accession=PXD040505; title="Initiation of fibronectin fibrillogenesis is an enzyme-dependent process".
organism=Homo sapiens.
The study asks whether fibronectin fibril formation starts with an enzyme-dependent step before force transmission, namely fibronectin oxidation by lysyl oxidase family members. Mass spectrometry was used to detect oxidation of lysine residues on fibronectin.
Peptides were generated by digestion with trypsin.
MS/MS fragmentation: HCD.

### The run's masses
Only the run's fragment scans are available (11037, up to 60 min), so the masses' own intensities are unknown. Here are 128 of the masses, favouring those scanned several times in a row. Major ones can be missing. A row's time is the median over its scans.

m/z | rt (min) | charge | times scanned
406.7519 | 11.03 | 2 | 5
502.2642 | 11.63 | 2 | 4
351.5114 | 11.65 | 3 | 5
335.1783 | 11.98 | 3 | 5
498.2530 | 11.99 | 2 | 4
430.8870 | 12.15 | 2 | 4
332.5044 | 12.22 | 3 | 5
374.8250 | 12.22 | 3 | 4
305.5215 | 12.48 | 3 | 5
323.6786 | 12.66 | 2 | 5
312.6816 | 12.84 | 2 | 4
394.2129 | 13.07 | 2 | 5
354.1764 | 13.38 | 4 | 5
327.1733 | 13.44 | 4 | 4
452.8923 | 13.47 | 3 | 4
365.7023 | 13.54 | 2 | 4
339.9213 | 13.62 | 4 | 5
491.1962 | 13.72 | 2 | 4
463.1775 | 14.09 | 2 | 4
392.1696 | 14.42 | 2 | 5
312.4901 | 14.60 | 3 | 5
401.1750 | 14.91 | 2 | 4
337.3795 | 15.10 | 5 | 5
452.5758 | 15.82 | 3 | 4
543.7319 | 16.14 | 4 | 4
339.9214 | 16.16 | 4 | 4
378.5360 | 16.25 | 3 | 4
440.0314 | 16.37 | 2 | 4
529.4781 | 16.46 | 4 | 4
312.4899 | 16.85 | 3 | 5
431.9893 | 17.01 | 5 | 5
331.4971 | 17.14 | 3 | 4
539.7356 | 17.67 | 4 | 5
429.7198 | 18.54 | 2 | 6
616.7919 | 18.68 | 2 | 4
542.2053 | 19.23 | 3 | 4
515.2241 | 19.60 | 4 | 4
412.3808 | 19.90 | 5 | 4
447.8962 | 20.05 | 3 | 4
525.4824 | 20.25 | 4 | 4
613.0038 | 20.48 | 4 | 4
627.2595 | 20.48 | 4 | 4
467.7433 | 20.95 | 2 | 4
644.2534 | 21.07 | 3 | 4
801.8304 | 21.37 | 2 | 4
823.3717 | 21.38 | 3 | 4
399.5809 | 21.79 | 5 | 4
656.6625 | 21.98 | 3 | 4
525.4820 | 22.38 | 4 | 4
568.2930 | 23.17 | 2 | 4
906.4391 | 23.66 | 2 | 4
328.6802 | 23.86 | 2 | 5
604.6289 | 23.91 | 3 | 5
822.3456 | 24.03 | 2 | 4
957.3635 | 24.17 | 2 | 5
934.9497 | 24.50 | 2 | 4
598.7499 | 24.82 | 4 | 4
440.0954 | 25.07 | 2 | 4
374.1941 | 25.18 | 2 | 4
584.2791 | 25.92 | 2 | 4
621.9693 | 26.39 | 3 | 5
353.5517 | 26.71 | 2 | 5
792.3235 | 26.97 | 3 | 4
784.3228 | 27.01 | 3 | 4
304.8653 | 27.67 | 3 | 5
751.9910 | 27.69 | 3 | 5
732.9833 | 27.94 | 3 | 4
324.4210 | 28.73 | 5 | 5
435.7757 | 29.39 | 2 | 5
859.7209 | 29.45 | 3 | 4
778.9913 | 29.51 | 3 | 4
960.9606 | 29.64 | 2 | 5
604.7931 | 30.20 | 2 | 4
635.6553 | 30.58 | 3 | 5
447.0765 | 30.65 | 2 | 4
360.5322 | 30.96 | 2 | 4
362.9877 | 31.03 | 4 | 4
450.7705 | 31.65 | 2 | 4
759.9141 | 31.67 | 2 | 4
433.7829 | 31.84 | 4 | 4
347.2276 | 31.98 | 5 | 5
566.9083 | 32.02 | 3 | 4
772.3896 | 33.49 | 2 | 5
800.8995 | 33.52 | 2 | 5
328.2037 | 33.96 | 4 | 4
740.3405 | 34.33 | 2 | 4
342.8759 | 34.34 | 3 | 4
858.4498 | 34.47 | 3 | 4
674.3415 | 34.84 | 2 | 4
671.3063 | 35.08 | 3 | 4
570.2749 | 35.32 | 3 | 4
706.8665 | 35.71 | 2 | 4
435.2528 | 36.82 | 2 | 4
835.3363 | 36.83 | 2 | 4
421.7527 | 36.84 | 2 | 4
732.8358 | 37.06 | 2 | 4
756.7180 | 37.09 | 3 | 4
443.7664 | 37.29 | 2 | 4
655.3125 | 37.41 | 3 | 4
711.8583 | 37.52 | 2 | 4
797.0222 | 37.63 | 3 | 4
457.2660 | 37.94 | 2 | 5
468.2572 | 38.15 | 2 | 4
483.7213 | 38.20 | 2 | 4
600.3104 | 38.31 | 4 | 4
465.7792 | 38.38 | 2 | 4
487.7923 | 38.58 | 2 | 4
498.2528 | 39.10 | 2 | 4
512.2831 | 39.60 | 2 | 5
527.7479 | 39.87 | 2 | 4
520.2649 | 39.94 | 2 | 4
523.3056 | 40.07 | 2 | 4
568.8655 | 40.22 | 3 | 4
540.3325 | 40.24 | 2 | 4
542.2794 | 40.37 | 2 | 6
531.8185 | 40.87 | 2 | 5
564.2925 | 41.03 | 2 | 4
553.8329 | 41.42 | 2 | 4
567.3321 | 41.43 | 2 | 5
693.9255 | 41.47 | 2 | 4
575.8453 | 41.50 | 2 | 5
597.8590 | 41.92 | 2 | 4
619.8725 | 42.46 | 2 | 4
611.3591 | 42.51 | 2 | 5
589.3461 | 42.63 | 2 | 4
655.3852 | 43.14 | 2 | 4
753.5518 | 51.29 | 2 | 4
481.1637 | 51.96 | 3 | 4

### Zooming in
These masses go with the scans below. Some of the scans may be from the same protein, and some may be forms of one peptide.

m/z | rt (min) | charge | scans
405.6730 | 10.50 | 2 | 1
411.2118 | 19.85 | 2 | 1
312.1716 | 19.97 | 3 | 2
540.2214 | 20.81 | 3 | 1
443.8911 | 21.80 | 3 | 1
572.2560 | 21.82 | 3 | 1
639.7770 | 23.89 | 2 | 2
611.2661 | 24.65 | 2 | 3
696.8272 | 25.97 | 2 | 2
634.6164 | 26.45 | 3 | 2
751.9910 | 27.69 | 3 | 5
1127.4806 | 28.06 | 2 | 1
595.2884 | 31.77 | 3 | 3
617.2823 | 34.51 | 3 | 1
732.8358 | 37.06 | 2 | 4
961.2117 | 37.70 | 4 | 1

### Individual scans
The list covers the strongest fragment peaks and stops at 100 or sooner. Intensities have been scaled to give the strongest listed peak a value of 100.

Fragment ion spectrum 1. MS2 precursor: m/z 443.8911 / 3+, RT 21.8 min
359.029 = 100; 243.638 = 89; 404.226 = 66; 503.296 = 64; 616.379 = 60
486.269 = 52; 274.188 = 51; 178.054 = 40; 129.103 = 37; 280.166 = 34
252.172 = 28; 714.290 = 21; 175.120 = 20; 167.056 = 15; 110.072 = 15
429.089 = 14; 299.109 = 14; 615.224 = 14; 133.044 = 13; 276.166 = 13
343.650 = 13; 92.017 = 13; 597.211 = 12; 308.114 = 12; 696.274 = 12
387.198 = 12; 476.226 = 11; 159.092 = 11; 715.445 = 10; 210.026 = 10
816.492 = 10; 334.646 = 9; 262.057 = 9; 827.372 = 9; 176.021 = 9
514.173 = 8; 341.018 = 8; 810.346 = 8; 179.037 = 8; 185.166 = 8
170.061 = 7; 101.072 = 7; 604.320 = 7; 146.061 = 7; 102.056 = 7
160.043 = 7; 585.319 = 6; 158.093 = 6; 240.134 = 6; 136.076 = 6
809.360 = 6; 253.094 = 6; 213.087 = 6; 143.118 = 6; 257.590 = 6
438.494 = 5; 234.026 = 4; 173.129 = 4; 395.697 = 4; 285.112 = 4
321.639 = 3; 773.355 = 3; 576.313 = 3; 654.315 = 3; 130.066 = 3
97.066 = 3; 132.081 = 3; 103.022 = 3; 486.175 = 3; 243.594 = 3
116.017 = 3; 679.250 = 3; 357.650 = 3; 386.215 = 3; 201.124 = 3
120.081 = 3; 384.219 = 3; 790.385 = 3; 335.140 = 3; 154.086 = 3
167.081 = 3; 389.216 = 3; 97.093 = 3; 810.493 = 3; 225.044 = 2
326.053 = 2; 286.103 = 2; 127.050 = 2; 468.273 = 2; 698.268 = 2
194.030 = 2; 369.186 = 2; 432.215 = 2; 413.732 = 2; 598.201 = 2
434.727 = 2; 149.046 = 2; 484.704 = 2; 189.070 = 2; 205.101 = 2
Best hit: C(cam)TDHTVLVQTR (confident, 99%)
Matched peaks: 243.638 -> y4-NH3++, 404.226 -> y3+, 503.296 -> y4+, 616.379 -> y5+, 486.269 -> y4-NH3+, 714.290 -> b6+, 175.120 -> y1+, 110.072 -> imm H, 299.109 -> b5-H2O++, 615.224 -> b5+, 133.044 -> a1+, 276.166 -> y2+, 597.211 -> b5-H2O+, 308.114 -> b5++, 696.274 -> b6-H2O+, 387.198 -> y3-NH3+, 715.445 -> y6+, 816.492 -> y7+, 827.372 -> b7+, 514.173 -> b4+, 101.072 -> imm Q, 585.319 -> y10++, 158.093 -> y1-NH3+, 809.360 -> b7-H2O+, 253.094 -> DH internal, 257.590 -> b4++, 173.129 -> TV-CO internal, 576.313 -> y10-H2O++, 486.175 -> a4+, 357.650 -> b6++, 386.215 -> y3-H2O+, 201.124 -> TV internal, 468.273 -> y8-H2O++

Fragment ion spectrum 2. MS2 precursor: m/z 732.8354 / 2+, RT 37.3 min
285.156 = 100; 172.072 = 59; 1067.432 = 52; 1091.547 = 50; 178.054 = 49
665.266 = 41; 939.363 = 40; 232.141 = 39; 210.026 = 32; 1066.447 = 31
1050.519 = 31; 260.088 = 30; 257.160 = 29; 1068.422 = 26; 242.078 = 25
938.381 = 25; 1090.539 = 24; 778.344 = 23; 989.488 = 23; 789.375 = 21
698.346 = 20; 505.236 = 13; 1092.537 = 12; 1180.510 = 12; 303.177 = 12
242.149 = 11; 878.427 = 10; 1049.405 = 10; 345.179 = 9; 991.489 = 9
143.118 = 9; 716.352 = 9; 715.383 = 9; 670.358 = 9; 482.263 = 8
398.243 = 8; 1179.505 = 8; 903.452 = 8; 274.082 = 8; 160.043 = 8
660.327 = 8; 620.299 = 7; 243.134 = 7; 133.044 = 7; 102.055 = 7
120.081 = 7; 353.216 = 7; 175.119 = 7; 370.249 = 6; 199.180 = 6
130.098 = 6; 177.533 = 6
Best hit: GNLLQ(deam)C(cam)IC(cam)TGN(deam)GR (confident, 99%)
Matched peaks: 285.156 -> b3+, 172.072 -> b2+, 1067.432 -> y9+, 665.266 -> y6+, 232.141 -> y2+, 257.160 -> a3+, 938.381 -> y8+, 778.344 -> y7+, 505.236 -> y5+, 1180.510 -> y10+, 1049.405 -> y9-H2O+, 398.243 -> b4+, 243.134 -> LQ(deam) internal, 133.044 -> imm C(cam), 175.119 -> y1+

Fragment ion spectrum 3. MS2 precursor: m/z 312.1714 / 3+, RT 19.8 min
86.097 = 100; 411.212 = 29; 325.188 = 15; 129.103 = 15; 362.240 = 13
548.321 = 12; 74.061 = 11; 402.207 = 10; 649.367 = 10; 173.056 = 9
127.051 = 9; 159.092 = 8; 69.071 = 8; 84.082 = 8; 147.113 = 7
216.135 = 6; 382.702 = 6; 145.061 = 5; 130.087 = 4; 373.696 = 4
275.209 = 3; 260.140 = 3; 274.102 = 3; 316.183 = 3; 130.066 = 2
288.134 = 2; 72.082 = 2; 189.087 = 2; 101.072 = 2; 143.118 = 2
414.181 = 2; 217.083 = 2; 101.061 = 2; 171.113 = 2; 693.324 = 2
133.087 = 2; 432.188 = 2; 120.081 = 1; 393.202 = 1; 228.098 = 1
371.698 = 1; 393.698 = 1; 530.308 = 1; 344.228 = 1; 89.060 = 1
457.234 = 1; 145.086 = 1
Best hit: IGDTWSKK (confident, 99%)
Matched peaks: 86.097 -> imm L/I, 411.212 -> y7++, 325.188 -> y5++, 129.103 -> y1-H2O+, 362.240 -> y3+, 548.321 -> y4+, 74.061 -> y1++, 402.207 -> y7-H2O++, 649.367 -> y5+, 173.056 -> GD internal, 159.092 -> imm W, 84.082 -> imm K-NH3, 147.113 -> y1+, 216.135 -> SK internal, 382.702 -> y6++, 145.061 -> GD-CO internal, 130.087 -> y1-NH3+, 373.696 -> y6-H2O++, 275.209 -> y2+, 260.140 -> TW-CO internal, 274.102 -> GDT internal, 316.183 -> y5-H2O++, 288.134 -> TW internal, 189.087 -> DT-CO internal, 143.118 -> a2+, 217.083 -> DT internal, 171.113 -> b2+, 530.308 -> y4-H2O+, 344.228 -> y3-H2O+

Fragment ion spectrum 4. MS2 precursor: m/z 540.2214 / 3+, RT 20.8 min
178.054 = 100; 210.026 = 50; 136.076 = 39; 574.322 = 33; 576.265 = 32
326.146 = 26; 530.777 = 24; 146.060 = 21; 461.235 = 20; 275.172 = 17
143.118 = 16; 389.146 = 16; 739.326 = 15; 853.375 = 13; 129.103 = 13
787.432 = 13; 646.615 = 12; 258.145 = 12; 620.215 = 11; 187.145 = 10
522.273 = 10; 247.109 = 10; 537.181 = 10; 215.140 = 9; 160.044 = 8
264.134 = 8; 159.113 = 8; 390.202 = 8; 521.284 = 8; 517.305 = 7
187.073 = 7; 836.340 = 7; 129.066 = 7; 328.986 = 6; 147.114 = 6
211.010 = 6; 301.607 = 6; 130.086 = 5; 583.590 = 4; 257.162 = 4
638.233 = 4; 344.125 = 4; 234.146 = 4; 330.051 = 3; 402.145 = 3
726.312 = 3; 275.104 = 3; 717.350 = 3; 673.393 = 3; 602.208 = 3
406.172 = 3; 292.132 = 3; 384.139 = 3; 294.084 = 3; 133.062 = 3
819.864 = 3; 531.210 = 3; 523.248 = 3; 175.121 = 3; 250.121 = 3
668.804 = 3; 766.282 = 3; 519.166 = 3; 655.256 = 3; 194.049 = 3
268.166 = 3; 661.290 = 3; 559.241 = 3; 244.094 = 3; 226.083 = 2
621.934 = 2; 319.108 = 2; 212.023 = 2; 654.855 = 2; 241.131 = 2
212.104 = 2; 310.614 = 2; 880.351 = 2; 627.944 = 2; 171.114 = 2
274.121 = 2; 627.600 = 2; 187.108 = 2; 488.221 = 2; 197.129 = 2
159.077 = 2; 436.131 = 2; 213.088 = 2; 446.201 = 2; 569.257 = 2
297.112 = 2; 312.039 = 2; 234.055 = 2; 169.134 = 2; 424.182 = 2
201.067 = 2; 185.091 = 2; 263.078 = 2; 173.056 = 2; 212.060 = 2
Best hit: W(diox)C(cam)GTTQNYDADQK (probable, 90%)
Matched peaks: 136.076 -> imm Y, 576.265 -> y5+, 461.235 -> y4+, 275.172 -> y2+, 739.326 -> y6+, 853.375 -> y7+, 129.103 -> y1-H2O+, 258.145 -> y2-NH3+, 620.215 -> b5-H2O+, 537.181 -> b4+, 390.202 -> y3+, 836.340 -> y7-NH3+, 147.114 -> y1+, 130.086 -> y1-NH3+, 257.162 -> y2-H2O+, 638.233 -> b5+, 406.172 -> QNY internal, 766.282 -> b6+, 519.166 -> b4-H2O+, 559.241 -> y5-NH3+, 319.108 -> C(cam)GT internal, 436.131 -> b3+

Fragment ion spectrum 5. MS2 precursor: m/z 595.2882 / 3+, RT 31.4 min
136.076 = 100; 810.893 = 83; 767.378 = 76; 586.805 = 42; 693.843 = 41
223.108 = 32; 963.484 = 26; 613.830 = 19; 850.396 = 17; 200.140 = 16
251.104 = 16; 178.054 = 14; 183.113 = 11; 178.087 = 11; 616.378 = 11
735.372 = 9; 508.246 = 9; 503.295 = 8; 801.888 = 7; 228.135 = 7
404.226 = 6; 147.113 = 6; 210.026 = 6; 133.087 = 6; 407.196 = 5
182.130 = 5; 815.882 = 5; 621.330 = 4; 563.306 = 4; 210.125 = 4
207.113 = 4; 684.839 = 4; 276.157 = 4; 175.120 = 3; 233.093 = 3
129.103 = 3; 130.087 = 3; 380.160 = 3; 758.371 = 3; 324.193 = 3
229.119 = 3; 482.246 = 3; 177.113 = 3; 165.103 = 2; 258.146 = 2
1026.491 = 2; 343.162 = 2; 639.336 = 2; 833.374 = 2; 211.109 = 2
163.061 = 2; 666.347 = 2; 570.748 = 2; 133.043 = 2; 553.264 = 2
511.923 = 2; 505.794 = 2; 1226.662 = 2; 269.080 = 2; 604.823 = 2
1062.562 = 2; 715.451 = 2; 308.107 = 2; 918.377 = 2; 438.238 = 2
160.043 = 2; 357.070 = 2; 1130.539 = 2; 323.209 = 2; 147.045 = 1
Relative to scan 1, this peptide measures about 454.19 Da heavier. Shared peaks include scan 1's y1+, y3+, y4+, y5+ and y6+.
Best hit: YSFC(cam)TDH(cam)TVLVQTR (likely, 70%)
Matched peaks: 136.076 -> imm Y, 810.893 -> y13++, 767.378 -> y12++, 693.843 -> y11++, 223.108 -> a2+, 613.830 -> y10++, 200.140 -> VQ-CO internal, 251.104 -> b2+, 616.378 -> y5+, 503.295 -> y4+, 801.888 -> y13-H2O++, 228.135 -> VQ internal, 404.226 -> y3+, 563.306 -> y9++, 684.839 -> y11-H2O++, 175.120 -> y1+, 233.093 -> b2-H2O+, 380.160 -> b3-H2O+, 758.371 -> y12-H2O++, 133.043 -> imm C(cam), 511.923 -> y12+++, 505.794 -> y8++, 1226.662 -> y10+, 604.823 -> y10-H2O++, 715.451 -> y6+, 308.107 -> FC(cam) internal

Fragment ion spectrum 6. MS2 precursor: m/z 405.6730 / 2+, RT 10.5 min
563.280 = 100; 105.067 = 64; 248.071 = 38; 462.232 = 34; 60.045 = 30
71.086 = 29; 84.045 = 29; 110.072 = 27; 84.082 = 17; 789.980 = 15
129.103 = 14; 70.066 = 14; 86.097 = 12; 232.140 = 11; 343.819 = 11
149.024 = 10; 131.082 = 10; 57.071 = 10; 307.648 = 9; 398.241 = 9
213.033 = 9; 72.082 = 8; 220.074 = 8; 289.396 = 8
Best hit: SC(cam)TTEGR (probable, 90%)
Matched peaks: 563.280 -> y5+, 248.071 -> b2+, 462.232 -> y4+, 60.045 -> a1+, 84.045 -> imm E-H2O, 232.140 -> y2+, 220.074 -> a2+

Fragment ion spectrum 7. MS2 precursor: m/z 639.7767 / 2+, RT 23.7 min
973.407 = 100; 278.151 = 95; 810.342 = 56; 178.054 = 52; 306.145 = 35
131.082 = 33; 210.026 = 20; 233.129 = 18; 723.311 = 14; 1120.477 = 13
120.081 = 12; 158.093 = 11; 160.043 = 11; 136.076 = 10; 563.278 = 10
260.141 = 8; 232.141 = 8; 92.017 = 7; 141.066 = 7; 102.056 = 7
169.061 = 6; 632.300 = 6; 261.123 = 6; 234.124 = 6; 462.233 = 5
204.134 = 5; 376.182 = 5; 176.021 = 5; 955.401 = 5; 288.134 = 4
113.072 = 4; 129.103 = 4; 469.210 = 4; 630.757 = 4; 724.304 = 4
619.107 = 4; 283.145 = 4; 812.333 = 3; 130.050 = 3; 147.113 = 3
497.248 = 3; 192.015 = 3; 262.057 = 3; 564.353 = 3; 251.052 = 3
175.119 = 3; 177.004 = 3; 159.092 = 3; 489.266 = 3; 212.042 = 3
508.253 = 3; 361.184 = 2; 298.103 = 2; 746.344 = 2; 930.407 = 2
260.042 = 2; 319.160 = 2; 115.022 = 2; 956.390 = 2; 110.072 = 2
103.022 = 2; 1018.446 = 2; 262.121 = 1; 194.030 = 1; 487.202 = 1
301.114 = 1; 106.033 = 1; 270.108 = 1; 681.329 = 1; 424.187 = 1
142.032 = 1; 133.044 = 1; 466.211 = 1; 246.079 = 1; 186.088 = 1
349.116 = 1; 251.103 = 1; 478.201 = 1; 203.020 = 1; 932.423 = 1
Relative to scan 6, the neutral mass is about 468.21 Da heavier. Recurring here: scan 6's y2+, y4+ and y5+.
Best hit: (cam)-TFYSC(cam)TTEGR (likely, 75%)
Matched peaks: 973.407 -> y8+, 278.151 -> a2+, 810.342 -> y7+, 306.145 -> b2+, 131.082 -> a1+, 723.311 -> y6+, 1120.477 -> y9+, 120.081 -> imm F, 158.093 -> y1-NH3+, 136.076 -> imm Y, 563.278 -> y5+, 232.141 -> y2+, 102.056 -> imm E, 462.233 -> y4+, 955.401 -> y8-H2O+, 288.134 -> b2-H2O+, 469.210 -> b3+, 175.119 -> y1+, 361.184 -> y3+, 487.202 -> y8++, 133.044 -> imm C(cam), 349.116 -> SC(cam)T internal, 251.103 -> YS internal, 478.201 -> y8-H2O++

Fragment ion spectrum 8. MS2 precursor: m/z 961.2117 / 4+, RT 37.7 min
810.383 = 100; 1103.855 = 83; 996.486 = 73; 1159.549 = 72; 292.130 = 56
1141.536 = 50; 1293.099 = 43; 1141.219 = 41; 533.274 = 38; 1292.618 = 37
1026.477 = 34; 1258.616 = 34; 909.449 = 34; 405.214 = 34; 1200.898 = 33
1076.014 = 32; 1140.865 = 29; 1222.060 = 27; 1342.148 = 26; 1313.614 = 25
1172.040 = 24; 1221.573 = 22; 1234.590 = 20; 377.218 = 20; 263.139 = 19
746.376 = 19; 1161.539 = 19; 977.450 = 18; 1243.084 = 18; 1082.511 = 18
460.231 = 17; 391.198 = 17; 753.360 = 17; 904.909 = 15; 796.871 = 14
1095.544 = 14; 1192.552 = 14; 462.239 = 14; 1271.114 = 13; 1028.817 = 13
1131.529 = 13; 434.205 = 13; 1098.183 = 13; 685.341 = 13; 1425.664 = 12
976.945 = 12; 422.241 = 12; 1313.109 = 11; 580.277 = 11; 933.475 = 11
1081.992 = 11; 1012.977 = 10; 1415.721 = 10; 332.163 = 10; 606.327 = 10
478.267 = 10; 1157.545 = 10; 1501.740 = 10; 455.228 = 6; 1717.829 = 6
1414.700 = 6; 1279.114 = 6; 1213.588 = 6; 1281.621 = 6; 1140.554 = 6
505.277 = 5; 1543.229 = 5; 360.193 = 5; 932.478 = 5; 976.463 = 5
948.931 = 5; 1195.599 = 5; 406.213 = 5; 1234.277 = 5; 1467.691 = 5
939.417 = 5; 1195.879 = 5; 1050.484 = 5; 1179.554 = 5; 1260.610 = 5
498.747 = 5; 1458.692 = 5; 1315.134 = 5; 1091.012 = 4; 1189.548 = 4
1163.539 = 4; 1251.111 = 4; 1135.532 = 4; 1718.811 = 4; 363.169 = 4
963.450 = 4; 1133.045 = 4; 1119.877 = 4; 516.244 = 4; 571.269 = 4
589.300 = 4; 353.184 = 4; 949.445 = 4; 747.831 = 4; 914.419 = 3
Best hit: AAVYQPQPHPQPPPYGHC(cam)VTDSGVVYSVGM(ox)QW(diox)LK (probable, 85%)
Matched peaks: 810.383 -> y6+, 1103.855 -> y29+++, 996.486 -> y8+, 1159.549 -> y9+, 292.130 -> YQ internal, 1141.536 -> y9-H2O+, 533.274 -> b5+, 1292.618 -> b24++, 1258.616 -> y10+, 909.449 -> y7+, 405.214 -> b4+, 1200.898 -> y31+++, 1342.148 -> b25++, 1313.614 -> y23++ M+1, 377.218 -> a4+, 263.139 -> VY internal, 746.376 -> b14-NH3++, 1243.084 -> b23++, 460.231 -> PQPH internal, 391.198 -> VYQ internal, 753.360 -> y5+, 1095.544 -> y9-CH4SO+, 462.239 -> AVYQ internal, 1028.817 -> y27+++, 685.341 -> PQPHPQ internal, 1425.664 -> y25++, 1313.109 -> y23++, 580.277 -> y9++, 332.163 -> W(diox)L internal, 606.327 -> y4+, 478.267 -> y3+, 1501.740 -> y13+, 455.228 -> y7++, 1717.829 -> y15+, 1414.700 -> y12+, 505.277 -> a5+, 498.747 -> y8++, 1458.692 -> b27-NH3++, 516.244 -> b5-NH3+, 571.269 -> y9-H2O++, 589.300 -> y4-NH3+, 949.445 -> b26+++

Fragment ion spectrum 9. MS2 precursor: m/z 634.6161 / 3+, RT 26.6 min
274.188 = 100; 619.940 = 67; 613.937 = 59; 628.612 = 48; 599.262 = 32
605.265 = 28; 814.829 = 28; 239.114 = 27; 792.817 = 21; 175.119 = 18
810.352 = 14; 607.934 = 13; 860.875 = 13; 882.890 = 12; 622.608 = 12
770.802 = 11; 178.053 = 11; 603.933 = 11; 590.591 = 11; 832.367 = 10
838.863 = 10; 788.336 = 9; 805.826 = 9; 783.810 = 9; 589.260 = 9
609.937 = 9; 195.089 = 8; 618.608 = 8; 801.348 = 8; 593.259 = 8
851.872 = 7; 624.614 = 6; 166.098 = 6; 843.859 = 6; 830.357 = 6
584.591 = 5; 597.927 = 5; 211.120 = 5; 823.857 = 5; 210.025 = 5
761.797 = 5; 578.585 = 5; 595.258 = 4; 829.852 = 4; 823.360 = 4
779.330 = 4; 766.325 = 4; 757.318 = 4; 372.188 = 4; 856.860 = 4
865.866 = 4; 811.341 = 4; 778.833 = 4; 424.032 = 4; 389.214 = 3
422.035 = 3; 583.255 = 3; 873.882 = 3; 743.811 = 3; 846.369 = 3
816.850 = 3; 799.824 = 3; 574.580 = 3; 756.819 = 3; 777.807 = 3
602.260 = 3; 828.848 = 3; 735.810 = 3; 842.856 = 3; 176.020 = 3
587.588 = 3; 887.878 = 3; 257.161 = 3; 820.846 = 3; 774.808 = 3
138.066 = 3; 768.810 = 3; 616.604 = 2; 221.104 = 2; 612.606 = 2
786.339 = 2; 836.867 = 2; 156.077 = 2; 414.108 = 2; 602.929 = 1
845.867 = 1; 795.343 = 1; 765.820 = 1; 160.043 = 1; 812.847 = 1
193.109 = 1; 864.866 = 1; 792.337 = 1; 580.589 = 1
Best hit: unidentified

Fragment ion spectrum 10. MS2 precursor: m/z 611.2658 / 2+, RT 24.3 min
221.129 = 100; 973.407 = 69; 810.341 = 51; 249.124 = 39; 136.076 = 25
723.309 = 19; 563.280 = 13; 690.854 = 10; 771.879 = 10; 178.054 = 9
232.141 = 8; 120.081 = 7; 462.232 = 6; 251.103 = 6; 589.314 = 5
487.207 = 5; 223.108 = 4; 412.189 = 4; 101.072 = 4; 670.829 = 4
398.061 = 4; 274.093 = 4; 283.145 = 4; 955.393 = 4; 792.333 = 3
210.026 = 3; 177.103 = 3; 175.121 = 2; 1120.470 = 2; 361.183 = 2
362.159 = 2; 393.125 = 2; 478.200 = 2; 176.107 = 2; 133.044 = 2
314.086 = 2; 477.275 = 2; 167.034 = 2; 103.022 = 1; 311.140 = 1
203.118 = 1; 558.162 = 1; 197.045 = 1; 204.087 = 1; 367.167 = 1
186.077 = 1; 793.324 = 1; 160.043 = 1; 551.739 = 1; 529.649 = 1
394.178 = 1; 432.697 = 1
Against scan 6, the neutral mass is about 411.19 Da heavier. The peaks in common include that scan's y2+, y4+ and y5+.
Best hit: TFYSC(cam)TTEGR (confident, 99%)
Matched peaks: 221.129 -> a2+, 973.407 -> y8+, 810.341 -> y7+, 249.124 -> b2+, 136.076 -> imm Y, 723.309 -> y6+, 563.280 -> y5+, 232.141 -> y2+, 120.081 -> imm F, 462.232 -> y4+, 251.103 -> YS internal, 487.207 -> y8++, 223.108 -> YS-CO internal, 412.189 -> b3+, 283.145 -> FY-CO internal, 955.393 -> y8-H2O+, 792.333 -> y7-H2O+, 175.121 -> y1+, 1120.470 -> y9+, 361.183 -> y3+, 362.159 -> y6++, 478.200 -> y8-H2O++, 133.044 -> imm C(cam), 311.140 -> FY internal, 793.324 -> y7-NH3+, 551.739 -> y9-H2O++, 394.178 -> b3-H2O+

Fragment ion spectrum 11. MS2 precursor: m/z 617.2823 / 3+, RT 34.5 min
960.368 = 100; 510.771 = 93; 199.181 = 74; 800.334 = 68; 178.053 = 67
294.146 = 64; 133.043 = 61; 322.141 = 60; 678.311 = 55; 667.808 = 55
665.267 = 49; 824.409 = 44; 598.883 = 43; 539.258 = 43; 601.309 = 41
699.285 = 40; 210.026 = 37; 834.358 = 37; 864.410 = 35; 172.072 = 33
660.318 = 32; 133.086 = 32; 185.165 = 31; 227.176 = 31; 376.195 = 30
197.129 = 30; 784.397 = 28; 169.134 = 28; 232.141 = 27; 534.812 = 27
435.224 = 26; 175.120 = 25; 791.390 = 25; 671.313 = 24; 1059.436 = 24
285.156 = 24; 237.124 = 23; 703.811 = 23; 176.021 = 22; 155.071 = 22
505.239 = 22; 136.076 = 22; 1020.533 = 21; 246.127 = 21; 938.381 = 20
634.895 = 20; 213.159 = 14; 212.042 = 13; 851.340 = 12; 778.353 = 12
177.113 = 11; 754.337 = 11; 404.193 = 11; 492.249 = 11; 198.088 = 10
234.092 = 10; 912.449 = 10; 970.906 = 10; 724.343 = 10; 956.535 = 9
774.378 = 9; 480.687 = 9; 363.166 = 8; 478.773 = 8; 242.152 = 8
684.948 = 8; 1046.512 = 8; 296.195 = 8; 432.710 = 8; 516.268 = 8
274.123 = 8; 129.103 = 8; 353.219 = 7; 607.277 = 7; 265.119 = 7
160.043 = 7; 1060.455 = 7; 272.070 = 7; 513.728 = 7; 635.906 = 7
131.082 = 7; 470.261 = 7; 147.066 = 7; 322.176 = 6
Best hit: DNRGN(deam)LLQC(cam)IC(cam)TGN(deam)GR (possible, 45%) / DN(deam)RGNLLQC(cam)IC(cam)TGN(deam)GR (possible, 40%)
Localization is not certain.
Matched peaks, taking the likeliest candidate: 133.043 -> imm C(cam), 665.267 -> y6+, 784.397 -> b7+, 232.141 -> y2+, 175.120 -> y1+, 671.313 -> b6+, 505.239 -> y5+, 938.381 -> y8+, 778.353 -> y7+, 404.193 -> y4+, 912.449 -> b8+

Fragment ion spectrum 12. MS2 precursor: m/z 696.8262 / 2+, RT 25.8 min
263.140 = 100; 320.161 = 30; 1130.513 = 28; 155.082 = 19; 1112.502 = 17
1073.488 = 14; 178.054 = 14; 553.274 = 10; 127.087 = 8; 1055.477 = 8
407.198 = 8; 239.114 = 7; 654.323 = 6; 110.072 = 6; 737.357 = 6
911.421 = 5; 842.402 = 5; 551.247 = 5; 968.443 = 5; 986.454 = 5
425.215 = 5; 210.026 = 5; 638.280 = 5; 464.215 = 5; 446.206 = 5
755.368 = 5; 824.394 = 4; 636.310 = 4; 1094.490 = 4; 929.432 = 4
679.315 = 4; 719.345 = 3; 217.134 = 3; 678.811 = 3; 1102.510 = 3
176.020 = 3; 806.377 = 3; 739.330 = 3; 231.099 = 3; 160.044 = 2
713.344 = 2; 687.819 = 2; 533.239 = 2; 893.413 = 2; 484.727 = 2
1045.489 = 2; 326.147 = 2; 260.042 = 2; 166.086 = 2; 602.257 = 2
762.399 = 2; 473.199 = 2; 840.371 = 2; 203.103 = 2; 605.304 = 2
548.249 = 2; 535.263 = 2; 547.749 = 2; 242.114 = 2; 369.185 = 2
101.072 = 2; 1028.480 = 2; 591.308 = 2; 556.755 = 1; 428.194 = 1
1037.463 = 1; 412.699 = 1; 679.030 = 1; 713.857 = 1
Best hit: HTSVQTTSSGSGPF (confident, 99%)
Matched peaks: 263.140 -> y2+, 320.161 -> y3+, 1130.513 -> b12+, 155.082 -> GP internal, 1112.502 -> b12-H2O+, 1073.488 -> b11+, 553.274 -> b5+, 127.087 -> GP-CO internal, 1055.477 -> b11-H2O+, 239.114 -> b2+, 654.323 -> b6+, 110.072 -> imm H, 737.357 -> b7-H2O+, 911.421 -> b9-H2O+, 842.402 -> b8+, 551.247 -> y6+, 968.443 -> y10+, 986.454 -> b10+, 425.215 -> b4+, 638.280 -> y7+, 464.215 -> y5+, 446.206 -> y5-H2O+, 755.368 -> b7+, 824.394 -> b8-H2O+, 636.310 -> b6-H2O+, 929.432 -> b9+, 1102.510 -> a12+, 739.330 -> y8+, 687.819 -> parent-H2O++, 533.239 -> y6-H2O+, 484.727 -> b10-H2O++, 1045.489 -> a11+, 326.147 -> b3+, 166.086 -> y1+, 840.371 -> y9+, 203.103 -> TT internal, 535.263 -> b5-H2O+, 242.114 -> SGP internal, 369.185 -> b7-H2O++, 101.072 -> imm Q, 556.755 -> b12-H2O++, 412.699 -> b8-H2O++

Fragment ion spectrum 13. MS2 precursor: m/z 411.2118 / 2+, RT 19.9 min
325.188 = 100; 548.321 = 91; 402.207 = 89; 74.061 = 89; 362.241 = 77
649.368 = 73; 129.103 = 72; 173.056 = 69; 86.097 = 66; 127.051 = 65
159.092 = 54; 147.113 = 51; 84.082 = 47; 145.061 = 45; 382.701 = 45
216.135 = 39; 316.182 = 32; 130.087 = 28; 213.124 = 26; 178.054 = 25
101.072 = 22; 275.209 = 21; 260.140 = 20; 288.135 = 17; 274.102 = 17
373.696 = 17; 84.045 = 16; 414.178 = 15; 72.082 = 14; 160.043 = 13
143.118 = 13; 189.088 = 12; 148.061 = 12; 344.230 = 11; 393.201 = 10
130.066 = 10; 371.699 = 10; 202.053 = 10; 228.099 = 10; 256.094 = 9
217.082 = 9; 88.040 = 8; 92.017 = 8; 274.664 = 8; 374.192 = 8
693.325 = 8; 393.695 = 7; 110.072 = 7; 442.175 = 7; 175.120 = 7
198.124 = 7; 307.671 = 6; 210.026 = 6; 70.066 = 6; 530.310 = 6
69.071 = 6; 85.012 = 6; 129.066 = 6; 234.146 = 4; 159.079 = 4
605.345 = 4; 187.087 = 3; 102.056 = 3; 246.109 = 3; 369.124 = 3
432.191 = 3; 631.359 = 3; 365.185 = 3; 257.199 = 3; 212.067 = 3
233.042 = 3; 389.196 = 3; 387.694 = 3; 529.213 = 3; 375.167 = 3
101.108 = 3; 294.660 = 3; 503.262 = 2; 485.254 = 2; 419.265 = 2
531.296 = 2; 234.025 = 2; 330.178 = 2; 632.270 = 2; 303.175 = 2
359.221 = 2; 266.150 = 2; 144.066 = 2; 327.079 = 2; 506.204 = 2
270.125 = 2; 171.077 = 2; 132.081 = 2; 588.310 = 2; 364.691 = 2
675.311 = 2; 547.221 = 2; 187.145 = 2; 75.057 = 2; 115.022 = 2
Against scan 3, the neutral mass is about 113.08 Da lighter. Shared peaks include that scan's y1+, y2+, y3+, y4+, y5+, y5++ and y6++.
Best hit: GDTWSKK (confident, 99%)
Matched peaks: 325.188 -> y5++, 548.321 -> y4+, 402.207 -> parent-H2O++, 74.061 -> imm T, 362.241 -> y3+, 649.368 -> y5+, 129.103 -> y1-H2O+, 173.056 -> b2+, 159.092 -> imm W, 147.113 -> y1+, 84.082 -> imm K-NH3, 145.061 -> a2+, 382.701 -> y6++, 216.135 -> SK internal, 316.182 -> y5-H2O++, 130.087 -> y1-NH3+, 275.209 -> y2+, 260.140 -> TW-CO internal, 288.135 -> TW internal, 274.102 -> b3+, 373.696 -> y6-H2O++, 189.088 -> DT-CO internal, 344.230 -> y3-H2O+, 256.094 -> b3-H2O+, 217.082 -> DT internal, 88.040 -> imm D, 274.664 -> y4++, 374.192 -> y6-NH3++, 442.175 -> b4-H2O+, 198.124 -> SK-H2O internal, 530.310 -> y4-H2O+, 246.109 -> a3+, 631.359 -> y5-H2O+, 257.199 -> y2-H2O+, 375.167 -> TWS internal, 101.108 -> imm K, 503.262 -> TWSK internal, 531.296 -> y4-NH3+, 266.150 -> y4-NH3++, 270.125 -> TW-H2O internal, 675.311 -> b6+, 547.221 -> b5+

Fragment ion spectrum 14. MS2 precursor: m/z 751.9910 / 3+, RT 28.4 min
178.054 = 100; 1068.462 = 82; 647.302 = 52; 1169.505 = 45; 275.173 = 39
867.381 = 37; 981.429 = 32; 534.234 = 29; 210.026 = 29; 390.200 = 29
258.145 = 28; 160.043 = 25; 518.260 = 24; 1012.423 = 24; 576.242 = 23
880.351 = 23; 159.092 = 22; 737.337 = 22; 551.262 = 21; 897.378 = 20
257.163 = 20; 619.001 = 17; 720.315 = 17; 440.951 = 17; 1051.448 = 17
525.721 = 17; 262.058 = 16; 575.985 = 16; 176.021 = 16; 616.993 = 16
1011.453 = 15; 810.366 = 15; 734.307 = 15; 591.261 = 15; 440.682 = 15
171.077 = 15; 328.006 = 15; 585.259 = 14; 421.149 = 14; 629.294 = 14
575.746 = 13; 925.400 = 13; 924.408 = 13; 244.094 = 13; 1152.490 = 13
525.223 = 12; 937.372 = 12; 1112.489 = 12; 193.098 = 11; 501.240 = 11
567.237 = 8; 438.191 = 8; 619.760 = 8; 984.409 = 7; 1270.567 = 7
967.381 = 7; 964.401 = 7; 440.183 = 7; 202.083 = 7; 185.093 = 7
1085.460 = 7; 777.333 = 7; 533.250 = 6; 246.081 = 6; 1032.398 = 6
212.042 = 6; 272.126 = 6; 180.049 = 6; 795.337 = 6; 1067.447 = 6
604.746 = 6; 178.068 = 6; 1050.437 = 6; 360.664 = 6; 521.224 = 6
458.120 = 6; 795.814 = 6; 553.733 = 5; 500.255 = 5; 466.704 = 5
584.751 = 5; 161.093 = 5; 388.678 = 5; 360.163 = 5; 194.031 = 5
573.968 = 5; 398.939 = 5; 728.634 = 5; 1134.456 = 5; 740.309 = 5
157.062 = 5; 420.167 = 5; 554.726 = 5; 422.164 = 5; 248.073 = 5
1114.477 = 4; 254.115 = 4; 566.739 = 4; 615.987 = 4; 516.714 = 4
Best hit: no reliable match

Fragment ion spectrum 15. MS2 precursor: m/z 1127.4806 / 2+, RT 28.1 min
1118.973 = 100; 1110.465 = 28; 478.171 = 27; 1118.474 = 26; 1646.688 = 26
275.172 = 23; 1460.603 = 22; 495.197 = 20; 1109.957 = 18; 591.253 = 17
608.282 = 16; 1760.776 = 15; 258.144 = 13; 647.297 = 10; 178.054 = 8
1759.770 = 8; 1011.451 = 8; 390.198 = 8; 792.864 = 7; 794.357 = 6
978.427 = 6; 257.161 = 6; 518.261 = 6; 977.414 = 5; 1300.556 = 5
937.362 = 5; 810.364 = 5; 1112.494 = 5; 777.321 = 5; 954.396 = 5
Best hit: QDGH(cam)LWC(cam)STTSNYEQDQK (possible, 40%) / QD(cam)GHLWC(cam)STTSNYEQDQK (unlikely, 15%) / (cam)-QDGHLWC(cam)STTSNYEQDQK (unlikely, 15%)
Localization is not certain.
Matched peaks, taking the likeliest candidate: 1118.973 -> parent-NH3++, 478.171 -> b4-NH3+, 1118.474 -> parent-H2O++, 1646.688 -> y13+, 275.172 -> y2+, 1460.603 -> y12+, 495.197 -> b4+, 591.253 -> b5-NH3+, 608.282 -> b5+, 1760.776 -> y14+ M+1, 258.144 -> y2-NH3+, 647.297 -> y5+, 1759.770 -> y14+, 1011.451 -> y8+, 390.198 -> y3+, 794.357 -> b6+, 257.161 -> y2-H2O+, 518.261 -> y4+, 977.414 -> y15++, 1300.556 -> y11+, 937.362 -> b7-NH3+, 810.364 -> y6+, 1112.494 -> y9+, 777.321 -> b6-NH3+, 954.396 -> b7+

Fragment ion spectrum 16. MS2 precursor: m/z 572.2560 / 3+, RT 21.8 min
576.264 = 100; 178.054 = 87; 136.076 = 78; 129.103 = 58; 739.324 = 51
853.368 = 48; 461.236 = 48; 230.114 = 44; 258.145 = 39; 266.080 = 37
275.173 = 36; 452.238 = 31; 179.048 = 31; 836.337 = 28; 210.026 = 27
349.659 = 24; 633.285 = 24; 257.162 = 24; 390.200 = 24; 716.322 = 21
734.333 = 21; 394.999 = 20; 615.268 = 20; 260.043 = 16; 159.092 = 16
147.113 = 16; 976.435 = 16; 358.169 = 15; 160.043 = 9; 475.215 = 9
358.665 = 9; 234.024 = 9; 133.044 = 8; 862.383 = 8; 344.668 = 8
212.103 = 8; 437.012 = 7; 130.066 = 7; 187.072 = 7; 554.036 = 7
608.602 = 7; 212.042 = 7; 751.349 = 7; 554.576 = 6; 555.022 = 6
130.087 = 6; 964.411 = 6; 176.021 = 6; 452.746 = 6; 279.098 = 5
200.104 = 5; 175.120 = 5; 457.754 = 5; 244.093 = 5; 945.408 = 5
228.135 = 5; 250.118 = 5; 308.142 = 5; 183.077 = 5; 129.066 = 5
Against scan 4, the neutral mass is about 96.10 Da heavier. Shared peaks include scan 4's y1+, y2+, y3+, y4+, y5+, y6+ and y7+. Moved by the same mass: that scan's b4+ to 633.285 (b5+ here), b5+ to 734.333 (b6+ here), b6+ to 862.383 (b7+ here).
Best hit: KWC(cam)GTTQNYDADQK (confident, 99%)
Matched peaks: 576.264 -> y5+, 136.076 -> imm Y, 129.103 -> y1-H2O+, 739.324 -> y6+, 853.368 -> y7+, 461.236 -> y4+, 230.114 -> TQ internal, 258.145 -> y2-NH3+, 275.173 -> y2+, 836.337 -> y7-NH3+, 633.285 -> b5+, 257.162 -> y2-H2O+, 390.200 -> y3+, 716.322 -> b6-H2O+, 734.333 -> b6+, 615.268 -> b5-H2O+, 159.092 -> imm W, 147.113 -> y1+, 976.435 -> b8+, 475.215 -> b3+, 358.665 -> b6-H2O++, 133.044 -> imm C(cam), 862.383 -> b7+, 212.103 -> TQ-H2O internal, 187.072 -> DA internal, 130.087 -> y1-NH3+, 964.411 -> y8-NH3+, 279.098 -> YD internal, 244.093 -> DQ internal, 308.142 -> b5-H2O++

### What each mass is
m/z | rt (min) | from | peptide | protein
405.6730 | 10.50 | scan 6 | SC(cam)TTEGR | FN1 (or a close relative)
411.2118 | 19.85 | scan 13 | GDTWSKK | FN1
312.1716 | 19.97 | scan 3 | IGDTWSKK | FN1
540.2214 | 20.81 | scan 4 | W(diox)C(cam)GTTQNYDADQK | FN1
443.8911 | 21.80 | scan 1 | C(cam)TDHTVLVQTR | FN1
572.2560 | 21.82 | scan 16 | KWC(cam)GTTQNYDADQK | FN1
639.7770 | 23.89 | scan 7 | (cam)-TFYSC(cam)TTEGR (uncertain) | FN1, if the peptide is right
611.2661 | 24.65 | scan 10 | TFYSC(cam)TTEGR | FN1
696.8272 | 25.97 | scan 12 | HTSVQTTSSGSGPF | FN1
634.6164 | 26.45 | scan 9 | unknown | -
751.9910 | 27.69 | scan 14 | unknown | -
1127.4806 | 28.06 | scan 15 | QDGH(cam)LWC(cam)STTSNYEQDQK (only a guess) | FN1, if the peptide is right
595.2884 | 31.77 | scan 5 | YSFC(cam)TDH(cam)TVLVQTR (uncertain) | FN1, if the peptide is right
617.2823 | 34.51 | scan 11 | DNRGN(deam)LLQC(cam)IC(cam)TGN(deam)GR (site uncertain) | FN1
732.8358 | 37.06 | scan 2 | GNLLQ(deam)C(cam)IC(cam)TGN(deam)GR | FN1
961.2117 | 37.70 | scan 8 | AAVYQPQPHPQPPPYGHC(cam)VTDSGVVYSVGM(ox)QW(diox)LK | FN1

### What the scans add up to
- Scans 1, 2, 3, 4, 6, 8, 10, 11, 12, 13 and 16: 11 peptides of Fibronectin (FN1, P02751). These scans cover residues 242-265, 273-286, 291-324, 370-379, 401-411 and 444-457 of its 2477 residues. 1 of the peptides could also come from a close relative. Scans 5, 7 and 15 may belong here too.